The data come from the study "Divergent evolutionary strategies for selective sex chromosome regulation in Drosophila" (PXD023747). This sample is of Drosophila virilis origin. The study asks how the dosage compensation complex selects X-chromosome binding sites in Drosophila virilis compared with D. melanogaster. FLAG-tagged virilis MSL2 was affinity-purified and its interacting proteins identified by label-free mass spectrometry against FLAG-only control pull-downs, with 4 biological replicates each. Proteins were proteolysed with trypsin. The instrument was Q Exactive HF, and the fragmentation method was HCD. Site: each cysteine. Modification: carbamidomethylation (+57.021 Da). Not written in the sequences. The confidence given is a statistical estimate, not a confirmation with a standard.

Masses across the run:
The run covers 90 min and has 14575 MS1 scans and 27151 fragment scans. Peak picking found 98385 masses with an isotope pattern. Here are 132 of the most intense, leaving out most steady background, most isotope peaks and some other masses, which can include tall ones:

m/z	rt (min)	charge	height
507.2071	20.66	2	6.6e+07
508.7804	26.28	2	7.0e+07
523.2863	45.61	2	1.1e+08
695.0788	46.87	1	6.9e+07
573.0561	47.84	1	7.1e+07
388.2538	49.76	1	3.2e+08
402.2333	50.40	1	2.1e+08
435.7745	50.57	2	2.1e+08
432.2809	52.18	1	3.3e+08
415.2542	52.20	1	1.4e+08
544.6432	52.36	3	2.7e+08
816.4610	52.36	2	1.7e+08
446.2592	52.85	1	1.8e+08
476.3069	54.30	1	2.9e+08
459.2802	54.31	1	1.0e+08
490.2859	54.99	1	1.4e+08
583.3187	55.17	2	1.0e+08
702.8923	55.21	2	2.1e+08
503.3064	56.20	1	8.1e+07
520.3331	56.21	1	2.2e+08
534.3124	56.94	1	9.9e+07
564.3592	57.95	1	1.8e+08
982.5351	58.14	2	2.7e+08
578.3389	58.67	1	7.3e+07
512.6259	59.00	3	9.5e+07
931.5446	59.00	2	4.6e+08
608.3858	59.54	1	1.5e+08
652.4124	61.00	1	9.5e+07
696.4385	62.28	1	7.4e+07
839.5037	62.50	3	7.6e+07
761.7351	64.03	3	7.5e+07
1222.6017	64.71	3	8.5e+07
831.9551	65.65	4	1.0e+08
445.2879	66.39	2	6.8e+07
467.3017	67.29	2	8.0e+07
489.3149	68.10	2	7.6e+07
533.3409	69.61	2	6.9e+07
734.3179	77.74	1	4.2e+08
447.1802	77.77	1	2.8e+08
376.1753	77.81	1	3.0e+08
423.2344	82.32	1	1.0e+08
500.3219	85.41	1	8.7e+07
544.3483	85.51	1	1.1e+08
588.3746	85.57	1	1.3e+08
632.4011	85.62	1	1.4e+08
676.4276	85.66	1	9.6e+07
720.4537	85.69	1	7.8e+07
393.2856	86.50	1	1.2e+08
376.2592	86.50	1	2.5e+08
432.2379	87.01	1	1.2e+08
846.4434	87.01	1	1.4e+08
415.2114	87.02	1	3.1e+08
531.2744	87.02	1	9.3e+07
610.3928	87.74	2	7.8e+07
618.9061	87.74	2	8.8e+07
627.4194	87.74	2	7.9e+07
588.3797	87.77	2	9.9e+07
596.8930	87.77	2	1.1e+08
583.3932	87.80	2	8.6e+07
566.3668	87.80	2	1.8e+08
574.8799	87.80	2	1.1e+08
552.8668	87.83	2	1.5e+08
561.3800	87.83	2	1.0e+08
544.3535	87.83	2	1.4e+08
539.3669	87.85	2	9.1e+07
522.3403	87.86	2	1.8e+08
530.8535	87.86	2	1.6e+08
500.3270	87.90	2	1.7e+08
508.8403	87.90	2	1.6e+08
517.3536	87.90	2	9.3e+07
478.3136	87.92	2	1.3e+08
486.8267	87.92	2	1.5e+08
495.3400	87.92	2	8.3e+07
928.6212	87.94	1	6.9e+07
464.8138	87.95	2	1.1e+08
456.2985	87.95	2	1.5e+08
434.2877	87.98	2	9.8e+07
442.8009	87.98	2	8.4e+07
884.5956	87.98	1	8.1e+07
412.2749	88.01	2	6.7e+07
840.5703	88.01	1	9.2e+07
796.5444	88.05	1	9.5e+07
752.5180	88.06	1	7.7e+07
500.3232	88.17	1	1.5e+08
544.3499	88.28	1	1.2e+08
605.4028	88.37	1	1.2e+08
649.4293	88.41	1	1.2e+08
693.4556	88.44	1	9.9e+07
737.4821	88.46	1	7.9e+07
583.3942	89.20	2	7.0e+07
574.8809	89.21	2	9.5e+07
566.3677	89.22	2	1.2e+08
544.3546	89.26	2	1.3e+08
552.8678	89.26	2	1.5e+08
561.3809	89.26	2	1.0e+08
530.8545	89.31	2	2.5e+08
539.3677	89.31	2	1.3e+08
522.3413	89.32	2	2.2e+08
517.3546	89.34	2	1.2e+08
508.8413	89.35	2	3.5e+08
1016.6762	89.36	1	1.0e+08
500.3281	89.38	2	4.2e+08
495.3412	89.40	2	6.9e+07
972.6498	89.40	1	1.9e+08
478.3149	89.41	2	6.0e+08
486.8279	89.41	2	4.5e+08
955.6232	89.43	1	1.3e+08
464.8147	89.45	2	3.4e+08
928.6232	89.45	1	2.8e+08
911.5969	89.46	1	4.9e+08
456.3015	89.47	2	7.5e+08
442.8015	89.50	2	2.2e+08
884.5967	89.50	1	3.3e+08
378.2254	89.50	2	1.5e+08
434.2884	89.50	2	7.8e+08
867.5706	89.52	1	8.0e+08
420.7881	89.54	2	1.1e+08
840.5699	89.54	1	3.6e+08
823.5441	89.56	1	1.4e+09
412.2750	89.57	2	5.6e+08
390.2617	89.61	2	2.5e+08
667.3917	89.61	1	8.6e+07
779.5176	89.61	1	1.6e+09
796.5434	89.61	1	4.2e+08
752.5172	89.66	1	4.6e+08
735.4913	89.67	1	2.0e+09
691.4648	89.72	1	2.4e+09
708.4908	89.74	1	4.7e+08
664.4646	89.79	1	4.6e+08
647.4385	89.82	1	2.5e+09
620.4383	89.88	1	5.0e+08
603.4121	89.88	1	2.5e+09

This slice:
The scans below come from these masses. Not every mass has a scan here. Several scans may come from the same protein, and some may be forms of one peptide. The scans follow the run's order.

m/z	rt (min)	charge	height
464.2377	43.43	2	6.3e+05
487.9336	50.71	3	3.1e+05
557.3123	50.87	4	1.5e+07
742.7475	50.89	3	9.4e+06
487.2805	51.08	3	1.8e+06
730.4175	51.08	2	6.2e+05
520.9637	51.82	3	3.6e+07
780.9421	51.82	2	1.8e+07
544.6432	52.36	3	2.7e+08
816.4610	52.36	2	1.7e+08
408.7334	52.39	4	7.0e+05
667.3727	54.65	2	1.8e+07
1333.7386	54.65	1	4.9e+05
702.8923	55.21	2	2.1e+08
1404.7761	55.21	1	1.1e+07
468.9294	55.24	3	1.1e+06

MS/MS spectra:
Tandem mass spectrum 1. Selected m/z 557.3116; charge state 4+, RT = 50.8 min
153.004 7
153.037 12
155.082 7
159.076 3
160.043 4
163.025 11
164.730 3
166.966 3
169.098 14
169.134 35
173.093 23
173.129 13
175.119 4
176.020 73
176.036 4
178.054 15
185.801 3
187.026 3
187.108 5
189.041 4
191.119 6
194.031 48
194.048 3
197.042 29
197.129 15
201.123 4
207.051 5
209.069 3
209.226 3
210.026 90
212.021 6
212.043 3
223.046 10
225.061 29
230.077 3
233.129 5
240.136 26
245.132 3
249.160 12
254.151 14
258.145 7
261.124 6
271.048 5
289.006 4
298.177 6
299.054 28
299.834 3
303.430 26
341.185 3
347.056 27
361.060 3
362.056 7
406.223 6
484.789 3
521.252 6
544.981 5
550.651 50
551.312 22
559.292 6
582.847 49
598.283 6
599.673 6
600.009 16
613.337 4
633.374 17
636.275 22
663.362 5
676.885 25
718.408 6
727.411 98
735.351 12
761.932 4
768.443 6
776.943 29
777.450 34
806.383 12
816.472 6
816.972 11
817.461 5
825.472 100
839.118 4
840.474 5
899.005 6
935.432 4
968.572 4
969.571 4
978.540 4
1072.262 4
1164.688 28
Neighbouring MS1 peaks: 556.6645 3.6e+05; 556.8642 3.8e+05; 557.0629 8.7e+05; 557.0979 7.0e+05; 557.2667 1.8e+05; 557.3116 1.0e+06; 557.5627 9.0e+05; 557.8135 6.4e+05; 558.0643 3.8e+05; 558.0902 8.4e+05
Sequence: ATVSAFPVTSTPVKARGPPASGK
Confidence: 0.99
Protein: Msl-2, isoform A (Dvir\msl-2, B4LSG7)
Identified fragments: 155.082 -> b2-H2O; 173.093 -> b2; 187.108 -> y2-NH3; 240.136 -> internal-VSA-H2O; 254.151 -> b3-H2O; 258.145 -> internal-VSA; 298.177 -> internal-PVT; 341.185 -> b4-H2O; 484.789 -> y10^2; 550.651 -> y17^3; 559.292 -> b6-H2O; 582.847 -> y12^2; 599.673 -> y18^3; 613.337 -> y7; 633.374 -> y13^2; 676.885 -> y14^2; 718.408 -> y15-H2O^2; 727.411 -> y15^2; 776.943 -> y16^2; 777.450 -> y16^2 M+1; 816.472 -> y17-H2O^2; 816.972 -> y17-H2O^2 M+1; 825.472 -> y17^2; 840.474 -> y9; 899.005 -> y18^2; 968.572 -> y10; 969.571 -> y10 M+1; 1164.688 -> y12

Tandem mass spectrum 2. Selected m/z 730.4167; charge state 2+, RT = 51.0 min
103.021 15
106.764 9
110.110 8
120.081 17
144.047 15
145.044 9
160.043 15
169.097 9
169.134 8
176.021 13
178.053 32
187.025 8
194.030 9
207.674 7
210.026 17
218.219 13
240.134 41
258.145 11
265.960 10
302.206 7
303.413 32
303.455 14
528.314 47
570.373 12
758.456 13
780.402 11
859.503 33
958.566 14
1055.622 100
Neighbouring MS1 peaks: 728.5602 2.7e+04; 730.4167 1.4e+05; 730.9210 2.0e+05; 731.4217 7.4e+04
Sequence: VSAFPVTSTPVKAR
Confidence: 0.90
Protein: Msl-2, isoform A (Dvir\msl-2, B4LSG7)
Identified fragments: 120.081 -> Imm-F; 169.097 -> b2-H2O; 240.134 -> b3-H2O; 258.145 -> b3; 528.314 -> y10^2; 570.373 -> y5; 758.456 -> y7; 859.503 -> y8; 958.566 -> y9; 1055.622 -> y10

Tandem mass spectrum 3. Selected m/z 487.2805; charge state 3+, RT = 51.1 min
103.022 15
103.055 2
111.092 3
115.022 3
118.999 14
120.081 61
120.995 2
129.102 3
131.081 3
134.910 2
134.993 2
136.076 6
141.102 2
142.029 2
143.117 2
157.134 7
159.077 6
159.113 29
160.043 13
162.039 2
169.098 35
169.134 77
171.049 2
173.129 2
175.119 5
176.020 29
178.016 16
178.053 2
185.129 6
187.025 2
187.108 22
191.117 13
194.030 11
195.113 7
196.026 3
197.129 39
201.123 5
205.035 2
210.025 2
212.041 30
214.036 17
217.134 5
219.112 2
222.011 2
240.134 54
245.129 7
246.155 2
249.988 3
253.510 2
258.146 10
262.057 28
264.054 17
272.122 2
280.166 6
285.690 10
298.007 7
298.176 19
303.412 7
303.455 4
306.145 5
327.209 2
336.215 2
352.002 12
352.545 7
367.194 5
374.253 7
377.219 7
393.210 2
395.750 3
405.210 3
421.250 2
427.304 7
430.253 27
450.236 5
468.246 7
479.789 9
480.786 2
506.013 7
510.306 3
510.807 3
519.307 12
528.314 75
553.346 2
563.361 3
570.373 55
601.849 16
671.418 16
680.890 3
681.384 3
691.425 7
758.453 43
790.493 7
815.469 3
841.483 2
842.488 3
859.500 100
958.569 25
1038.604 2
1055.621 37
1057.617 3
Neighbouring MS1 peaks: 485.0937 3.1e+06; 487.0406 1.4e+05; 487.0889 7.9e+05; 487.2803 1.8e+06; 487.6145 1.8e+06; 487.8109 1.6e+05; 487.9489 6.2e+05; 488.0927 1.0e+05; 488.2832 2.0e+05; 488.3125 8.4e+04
The same neutral mass as scan 2, at another charge and at about the same time. The peaks in common include scan 2's b3, y5, y7, y8, y9, y10 and y10^2.
Sequence: VSAFPVTSTPVKAR
Confidence: 0.99
Protein: Msl-2, isoform A (Dvir\msl-2, B4LSG7)
Identified fragments: 120.081 -> Imm-F; 131.081 -> internal-SA-CO; 159.077 -> internal-SA; 159.113 -> a2; 169.098 -> b2-H2O; 169.134 -> internal-PV-CO; 173.129 -> internal-VT-CO; 175.119 -> y1; 187.108 -> b2; 191.117 -> internal-AF-CO; 197.129 -> internal-PV; 201.123 -> internal-VT; 217.134 -> internal-FP-CO; 219.112 -> internal-AF; 240.134 -> b3-H2O; 245.129 -> internal-FP; 246.155 -> y2; 258.146 -> b3; 280.166 -> internal-PVT-H2O; 285.690 -> y5^2; 298.176 -> internal-PVT; 306.145 -> internal-SAF; 327.209 -> y6-H2O^2; 336.215 -> y6^2; 374.253 -> y3; 377.219 -> a4; 405.210 -> b4; 421.250 -> y8-H2O^2; 430.253 -> y8^2; 479.789 -> y9^2; 519.307 -> y10-H2O^2; 528.314 -> y10^2; 553.346 -> y5-NH3; 570.373 -> y5; 601.849 -> y11^2; 671.418 -> y6; 680.890 -> y13^2; 758.453 -> y7; 841.483 -> y8-H2O; 859.500 -> y8; 958.569 -> y9; 1038.604 -> y10-NH3; 1055.621 -> y10

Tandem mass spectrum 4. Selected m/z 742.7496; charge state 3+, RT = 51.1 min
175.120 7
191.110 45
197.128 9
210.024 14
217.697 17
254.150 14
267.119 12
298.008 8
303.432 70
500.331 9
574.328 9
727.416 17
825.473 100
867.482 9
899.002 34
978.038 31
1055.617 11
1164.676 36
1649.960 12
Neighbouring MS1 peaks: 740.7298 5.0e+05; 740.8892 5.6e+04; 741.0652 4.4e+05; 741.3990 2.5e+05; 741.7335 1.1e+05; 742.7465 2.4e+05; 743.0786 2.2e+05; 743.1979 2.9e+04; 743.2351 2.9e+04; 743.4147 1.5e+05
The same neutral mass as scan 1, in a different charge state and at about the same time. Shared peaks include scan 1's y12, y15^2, y17^2 and y18^2.
Sequence: ATVSAFPVTSTPVKARGPPASGK
Confidence: 0.60
Alternatives: anything else [0.40]
Protein: Msl-2, isoform A (Dvir\msl-2, B4LSG7), if the peptide is right
Identified fragments: 197.128 -> internal-PV; 254.150 -> b3-H2O; 574.328 -> y12-NH3^2; 727.416 -> y15^2; 825.473 -> y17^2; 899.002 -> y18^2; 978.038 -> y20^2; 1164.676 -> y12; 1649.960 -> y17

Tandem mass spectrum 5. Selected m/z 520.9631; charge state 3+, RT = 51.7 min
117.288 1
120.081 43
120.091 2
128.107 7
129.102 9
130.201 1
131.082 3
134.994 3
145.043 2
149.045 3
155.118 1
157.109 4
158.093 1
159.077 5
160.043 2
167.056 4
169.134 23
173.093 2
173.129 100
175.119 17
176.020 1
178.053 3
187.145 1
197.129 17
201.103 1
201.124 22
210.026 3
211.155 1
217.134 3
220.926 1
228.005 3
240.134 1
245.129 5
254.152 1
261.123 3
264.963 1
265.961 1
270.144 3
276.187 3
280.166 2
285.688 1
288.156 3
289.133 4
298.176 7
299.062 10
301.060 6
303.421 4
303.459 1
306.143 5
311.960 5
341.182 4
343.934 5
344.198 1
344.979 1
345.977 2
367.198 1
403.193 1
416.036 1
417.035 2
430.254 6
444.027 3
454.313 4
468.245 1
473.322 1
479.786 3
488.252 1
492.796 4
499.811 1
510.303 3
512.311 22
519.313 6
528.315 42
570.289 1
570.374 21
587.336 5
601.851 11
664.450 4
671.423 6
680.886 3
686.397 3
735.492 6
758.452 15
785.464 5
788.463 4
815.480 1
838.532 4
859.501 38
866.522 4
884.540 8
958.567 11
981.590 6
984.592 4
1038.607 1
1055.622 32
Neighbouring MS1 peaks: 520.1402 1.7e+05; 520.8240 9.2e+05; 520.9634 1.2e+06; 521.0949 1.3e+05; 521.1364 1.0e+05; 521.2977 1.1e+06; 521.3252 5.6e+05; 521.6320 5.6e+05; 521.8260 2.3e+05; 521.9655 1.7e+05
Against scan 3, the neutral mass is about 101.05 Da heavier. Shared peaks include scan 3's y8, y8^2, y9, y9^2, y10, y10^2, y11^2 and y13^2. Moved by the same mass: scan 3's b2 to 288.156 (b3 here).
Sequence: TVSAFPVTSTPVKAR
Confidence: 0.99
Protein: Msl-2, isoform A (Dvir\msl-2, B4LSG7)
Identified fragments: 120.081 -> Imm-F; 131.082 -> internal-SA-CO; 157.109 -> y1-H2O; 158.093 -> y1-NH3; 159.077 -> internal-SA; 169.134 -> internal-PV-CO; 173.129 -> a2; 175.119 -> y1; 197.129 -> internal-PV; 201.124 -> b2; 217.134 -> internal-FP-CO; 245.129 -> internal-FP; 270.144 -> b3-H2O; 280.166 -> internal-PVT-H2O; 285.688 -> y5^2; 288.156 -> b3; 298.176 -> internal-PVT; 306.143 -> internal-SAF; 341.182 -> b4-H2O; 344.198 -> internal-FPV; 430.254 -> y8^2; 473.322 -> y4; 479.786 -> y9^2; 488.252 -> b5-H2O; 519.313 -> y10-H2O^2; 528.315 -> y10^2; 570.374 -> y5; 601.851 -> y11^2; 671.423 -> y6; 680.886 -> y13^2; 758.452 -> y7; 859.501 -> y8; 958.567 -> y9; 1055.622 -> y10

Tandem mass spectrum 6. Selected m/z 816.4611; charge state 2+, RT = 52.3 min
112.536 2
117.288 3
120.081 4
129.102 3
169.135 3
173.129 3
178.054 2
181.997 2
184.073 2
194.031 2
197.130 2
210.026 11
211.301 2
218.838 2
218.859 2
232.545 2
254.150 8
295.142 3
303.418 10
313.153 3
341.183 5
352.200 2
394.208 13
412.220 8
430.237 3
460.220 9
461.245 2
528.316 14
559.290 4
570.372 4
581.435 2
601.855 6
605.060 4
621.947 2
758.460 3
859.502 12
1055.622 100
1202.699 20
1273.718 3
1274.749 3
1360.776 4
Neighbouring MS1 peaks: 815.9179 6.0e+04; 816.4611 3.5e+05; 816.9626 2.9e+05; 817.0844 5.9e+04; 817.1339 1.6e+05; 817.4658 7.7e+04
Compared with scan 5, this peptide measures about 71.04 Da heavier. Recurring here: that scan's y5, y7, y8, y10, y10^2 and y11^2.
Sequence: ATVSAFPVTSTPVKAR
Confidence: 0.90
Protein: Msl-2, isoform A (Dvir\msl-2, B4LSG7)
Identified fragments: 120.081 -> Imm-F; 169.135 -> internal-PV-CO; 197.130 -> internal-PV; 254.150 -> b3-H2O; 341.183 -> b4-H2O; 412.220 -> b5-H2O; 430.237 -> b5; 528.316 -> y10^2; 559.290 -> b6-H2O; 570.372 -> y5; 601.855 -> y11^2; 758.460 -> y7; 859.502 -> y8; 1055.622 -> y10; 1202.699 -> y11; 1273.718 -> y12; 1360.776 -> y13

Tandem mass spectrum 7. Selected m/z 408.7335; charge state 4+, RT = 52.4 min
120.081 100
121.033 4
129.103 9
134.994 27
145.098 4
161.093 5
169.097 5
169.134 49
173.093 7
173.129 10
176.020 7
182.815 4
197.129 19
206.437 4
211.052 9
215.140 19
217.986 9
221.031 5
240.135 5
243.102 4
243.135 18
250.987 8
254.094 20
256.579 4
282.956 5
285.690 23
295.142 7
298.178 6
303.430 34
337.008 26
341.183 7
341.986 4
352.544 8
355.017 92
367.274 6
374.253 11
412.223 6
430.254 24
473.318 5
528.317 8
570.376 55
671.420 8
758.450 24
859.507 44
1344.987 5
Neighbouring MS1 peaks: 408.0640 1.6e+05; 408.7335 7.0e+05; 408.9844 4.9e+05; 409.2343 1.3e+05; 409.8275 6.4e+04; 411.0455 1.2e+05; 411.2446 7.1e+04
The same neutral mass as scan 6, at another charge and at about the same time. Shared peaks include scan 6's y5, y7, y8 and y10^2.
Sequence: ATVSAFPVTSTPVKAR
Confidence: 0.99
Protein: Msl-2, isoform A (Dvir\msl-2, B4LSG7)
Identified fragments: 120.081 -> Imm-F; 145.098 -> a2; 169.134 -> internal-PV-CO; 173.093 -> b2; 197.129 -> internal-PV; 285.690 -> y5^2; 298.178 -> internal-PVT; 341.183 -> b4-H2O; 352.544 -> y10^3; 374.253 -> y3; 412.223 -> b5-H2O; 430.254 -> y8^2; 473.318 -> y4; 528.317 -> y10^2; 570.376 -> y5; 671.420 -> y6; 758.450 -> y7; 859.507 -> y8

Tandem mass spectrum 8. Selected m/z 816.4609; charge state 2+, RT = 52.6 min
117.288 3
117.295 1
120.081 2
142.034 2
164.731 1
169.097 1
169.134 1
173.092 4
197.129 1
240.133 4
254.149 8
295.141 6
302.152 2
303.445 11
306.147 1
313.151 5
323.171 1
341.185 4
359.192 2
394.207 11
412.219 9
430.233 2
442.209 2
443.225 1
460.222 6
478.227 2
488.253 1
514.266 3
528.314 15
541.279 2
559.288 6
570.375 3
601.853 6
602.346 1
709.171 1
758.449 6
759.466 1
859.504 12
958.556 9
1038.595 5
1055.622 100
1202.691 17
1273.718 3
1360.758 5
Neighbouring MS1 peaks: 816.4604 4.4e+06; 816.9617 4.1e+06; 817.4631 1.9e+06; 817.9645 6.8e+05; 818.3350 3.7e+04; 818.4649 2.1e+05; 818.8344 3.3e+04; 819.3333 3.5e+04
The same precursor as scan 6 and at about the same time. The peaks in common include scan 6's y7, y8, y10, y10^2, y11, y11^2, y12 and y13.
Sequence: ATVSAFPVTSTPVKAR
Confidence: 0.99
Protein: Msl-2, isoform A (Dvir\msl-2, B4LSG7)
Identified fragments: 120.081 -> Imm-F; 169.134 -> internal-PV-CO; 173.092 -> b2; 197.129 -> internal-PV; 254.149 -> b3-H2O; 306.147 -> internal-SAF; 341.185 -> b4-H2O; 359.192 -> b4; 412.219 -> b5-H2O; 430.233 -> b5; 528.314 -> y10^2; 559.288 -> b6-H2O; 570.375 -> y5; 601.853 -> y11^2; 758.449 -> y7; 859.504 -> y8; 958.556 -> y9; 1038.595 -> y10-NH3; 1055.622 -> y10; 1202.691 -> y11; 1273.718 -> y12; 1360.758 -> y13

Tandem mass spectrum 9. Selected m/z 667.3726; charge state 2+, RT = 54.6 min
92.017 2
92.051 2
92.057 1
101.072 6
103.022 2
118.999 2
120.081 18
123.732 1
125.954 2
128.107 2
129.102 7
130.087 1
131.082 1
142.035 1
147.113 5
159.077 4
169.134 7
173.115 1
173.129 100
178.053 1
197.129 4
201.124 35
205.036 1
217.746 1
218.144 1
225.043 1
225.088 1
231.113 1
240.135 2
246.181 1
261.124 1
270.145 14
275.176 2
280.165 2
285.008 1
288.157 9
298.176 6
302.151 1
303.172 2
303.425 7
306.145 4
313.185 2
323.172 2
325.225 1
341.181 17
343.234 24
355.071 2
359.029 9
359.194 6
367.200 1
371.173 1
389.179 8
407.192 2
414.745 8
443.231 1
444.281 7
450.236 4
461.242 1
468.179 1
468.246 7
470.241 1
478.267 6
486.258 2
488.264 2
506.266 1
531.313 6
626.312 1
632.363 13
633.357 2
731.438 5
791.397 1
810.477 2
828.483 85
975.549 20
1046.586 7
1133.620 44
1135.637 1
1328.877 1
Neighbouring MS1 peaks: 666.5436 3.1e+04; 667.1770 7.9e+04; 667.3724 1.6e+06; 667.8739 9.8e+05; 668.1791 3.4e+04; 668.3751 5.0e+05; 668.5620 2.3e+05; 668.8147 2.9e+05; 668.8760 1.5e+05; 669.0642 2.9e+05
Compared with scan 5, this peptide measures about 227.14 Da lighter. Shared peaks include scan 5's b2 and b3. Moved by the same mass: that scan's y4 to 246.181 (y2 here), y5 to 343.234 (y3 here), y6 to 444.281 (y4 here), y7 to 531.313 (y5 here), y8 to 632.363 (y6 here).
Sequence: TVSAFPVTSTPVK
Confidence: 0.99
Protein: Msl-2, isoform A (Dvir\msl-2, B4LSG7)
Identified fragments: 120.081 -> Imm-F; 129.102 -> y1-H2O; 130.087 -> y1-NH3; 131.082 -> internal-SA-CO; 147.113 -> y1; 159.077 -> internal-SA; 169.134 -> internal-PV-CO; 173.129 -> a2; 197.129 -> internal-PV; 201.124 -> b2; 246.181 -> y2; 270.145 -> b3-H2O; 280.165 -> internal-PVT-H2O; 288.157 -> b3; 298.176 -> internal-PVT; 306.145 -> internal-SAF; 325.225 -> y3-H2O; 341.181 -> b4-H2O; 343.234 -> y3; 359.194 -> b4; 414.745 -> y8^2; 444.281 -> y4; 478.267 -> a5; 486.258 -> internal-PVTST; 506.266 -> b5; 531.313 -> y5; 632.363 -> y6; 731.438 -> y7; 810.477 -> y8-H2O; 828.483 -> y8; 975.549 -> y9; 1046.586 -> y10; 1133.620 -> y11

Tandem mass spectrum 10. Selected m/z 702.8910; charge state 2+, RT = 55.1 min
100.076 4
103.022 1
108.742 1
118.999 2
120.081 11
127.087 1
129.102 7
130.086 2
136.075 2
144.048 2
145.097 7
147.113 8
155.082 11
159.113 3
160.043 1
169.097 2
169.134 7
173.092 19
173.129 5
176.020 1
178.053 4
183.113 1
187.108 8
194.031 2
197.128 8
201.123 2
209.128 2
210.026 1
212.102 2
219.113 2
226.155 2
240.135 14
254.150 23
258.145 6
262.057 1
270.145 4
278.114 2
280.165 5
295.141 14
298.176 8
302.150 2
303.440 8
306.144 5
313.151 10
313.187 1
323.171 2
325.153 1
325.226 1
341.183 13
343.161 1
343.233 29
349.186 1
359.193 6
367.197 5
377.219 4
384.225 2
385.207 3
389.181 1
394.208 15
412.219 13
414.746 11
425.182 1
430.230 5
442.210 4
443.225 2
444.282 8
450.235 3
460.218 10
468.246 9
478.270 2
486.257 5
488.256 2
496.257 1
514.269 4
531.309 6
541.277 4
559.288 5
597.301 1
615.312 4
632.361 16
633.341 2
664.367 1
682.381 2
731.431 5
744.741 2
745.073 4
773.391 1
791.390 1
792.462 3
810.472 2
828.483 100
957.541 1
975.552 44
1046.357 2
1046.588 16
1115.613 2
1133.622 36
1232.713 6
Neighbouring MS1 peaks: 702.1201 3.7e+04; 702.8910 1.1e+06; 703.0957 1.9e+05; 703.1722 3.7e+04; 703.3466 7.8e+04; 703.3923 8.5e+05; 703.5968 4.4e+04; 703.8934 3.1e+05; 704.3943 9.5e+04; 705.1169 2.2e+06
Against scan 9, the neutral mass is about 71.04 Da heavier. Shared peaks include that scan's y5, y6, y7, y8, y8^2, y9, y10 and y11. Moved by the same mass: scan 9's b3 to 359.193 (b4 here), b4 to 430.230 (b5 here).
Sequence: ATVSAFPVTSTPVK
Confidence: 0.99
Protein: Msl-2, isoform A (Dvir\msl-2, B4LSG7)
Identified fragments: 120.081 -> Imm-F; 129.102 -> y1-H2O; 130.086 -> y1-NH3; 145.097 -> a2; 147.113 -> y1; 155.082 -> b2-H2O; 159.113 -> internal-VS-CO; 169.097 -> internal-VS-H2O; 169.134 -> internal-PV-CO; 173.092 -> b2; 173.129 -> internal-TV-CO; 183.113 -> internal-TV-H2O; 187.108 -> internal-VS; 197.128 -> internal-PV; 201.123 -> internal-TV; 219.113 -> internal-AF; 240.135 -> internal-VSA-H2O; 254.150 -> b3-H2O; 258.145 -> internal-VSA; 280.165 -> internal-PVT-H2O; 298.176 -> internal-PVT; 306.144 -> internal-SAF; 325.226 -> y3-H2O; 341.183 -> b4-H2O; 343.233 -> y3; 359.193 -> b4; 385.207 -> internal-PVTS; 412.219 -> b5-H2O; 414.746 -> y8^2; 430.230 -> b5; 444.282 -> y4; 486.257 -> internal-PVTST; 531.309 -> y5; 559.288 -> b6-H2O; 632.361 -> y6; 731.431 -> y7; 810.472 -> y8-H2O; 828.483 -> y8; 957.541 -> y9-H2O; 975.552 -> y9; 1046.588 -> y10; 1115.613 -> y11-H2O; 1133.622 -> y11

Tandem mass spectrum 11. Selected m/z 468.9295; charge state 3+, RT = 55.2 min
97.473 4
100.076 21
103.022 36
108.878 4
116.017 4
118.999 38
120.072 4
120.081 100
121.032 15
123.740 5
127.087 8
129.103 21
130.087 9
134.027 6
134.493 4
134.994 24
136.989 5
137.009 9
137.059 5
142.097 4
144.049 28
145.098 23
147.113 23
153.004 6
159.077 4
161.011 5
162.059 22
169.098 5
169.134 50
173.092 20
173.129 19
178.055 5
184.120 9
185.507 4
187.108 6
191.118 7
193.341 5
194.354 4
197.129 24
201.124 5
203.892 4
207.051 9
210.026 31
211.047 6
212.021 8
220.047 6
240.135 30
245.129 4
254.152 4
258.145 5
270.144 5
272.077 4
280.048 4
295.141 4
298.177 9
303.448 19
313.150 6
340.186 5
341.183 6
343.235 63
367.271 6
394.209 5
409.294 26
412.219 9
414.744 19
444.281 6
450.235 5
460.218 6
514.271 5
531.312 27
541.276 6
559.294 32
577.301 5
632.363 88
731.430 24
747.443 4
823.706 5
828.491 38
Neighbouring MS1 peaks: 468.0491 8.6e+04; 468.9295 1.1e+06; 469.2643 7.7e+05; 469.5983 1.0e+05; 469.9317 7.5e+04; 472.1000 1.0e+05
Same neutral mass as scan 10, at another charge and at about the same time. The peaks in common include scan 10's y1, y3, y4, y5, y6, y7, y8 and y8^2.
Sequence: ATVSAFPVTSTPVK
Confidence: 0.99
Protein: Msl-2, isoform A (Dvir\msl-2, B4LSG7)
Identified fragments: 120.081 -> Imm-F; 129.103 -> y1-H2O; 130.087 -> y1-NH3; 145.098 -> a2; 147.113 -> y1; 159.077 -> internal-SA; 169.098 -> internal-VS-H2O; 169.134 -> internal-PV-CO; 173.092 -> b2; 173.129 -> internal-TV-CO; 187.108 -> internal-VS; 197.129 -> internal-PV; 201.124 -> internal-TV; 240.135 -> internal-VSA-H2O; 245.129 -> internal-FP; 254.152 -> b3-H2O; 258.145 -> internal-VSA; 298.177 -> internal-PVT; 341.183 -> b4-H2O; 343.235 -> y3; 412.219 -> b5-H2O; 414.744 -> y8^2; 444.281 -> y4; 531.312 -> y5; 559.294 -> b6-H2O; 577.301 -> b6; 632.363 -> y6; 731.430 -> y7; 828.491 -> y8

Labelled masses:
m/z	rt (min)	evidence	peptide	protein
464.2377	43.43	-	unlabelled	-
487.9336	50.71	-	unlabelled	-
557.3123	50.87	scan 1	ATVSAFPVTSTPVKARGPPASGK	Dvir\msl-2
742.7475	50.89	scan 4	ATVSAFPVTSTPVKARGPPASGK (uncertain)	Dvir\msl-2, if the peptide is right
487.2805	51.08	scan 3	VSAFPVTSTPVKAR	Dvir\msl-2
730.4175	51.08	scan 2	VSAFPVTSTPVKAR	Dvir\msl-2
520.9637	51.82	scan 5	TVSAFPVTSTPVKAR	Dvir\msl-2
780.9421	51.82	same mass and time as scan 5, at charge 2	TVSAFPVTSTPVKAR	Dvir\msl-2
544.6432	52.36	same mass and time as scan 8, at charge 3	ATVSAFPVTSTPVKAR	Dvir\msl-2
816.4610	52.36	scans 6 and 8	ATVSAFPVTSTPVKAR	Dvir\msl-2
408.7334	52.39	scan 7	ATVSAFPVTSTPVKAR	Dvir\msl-2
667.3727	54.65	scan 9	TVSAFPVTSTPVK	Dvir\msl-2
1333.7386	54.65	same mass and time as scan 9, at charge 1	TVSAFPVTSTPVK	Dvir\msl-2
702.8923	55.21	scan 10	ATVSAFPVTSTPVK	Dvir\msl-2
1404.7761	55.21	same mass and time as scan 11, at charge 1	ATVSAFPVTSTPVK	Dvir\msl-2
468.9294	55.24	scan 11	ATVSAFPVTSTPVK	Dvir\msl-2

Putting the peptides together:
- Scans 1, 2, 3, 5, 6, 7, 8, 9, 10 and 11: 6 peptides of Msl-2, isoform A (Dvir\msl-2, B4LSG7). These scans cover residues 486-508 of its 812 residues. Scan 4 may belong here too.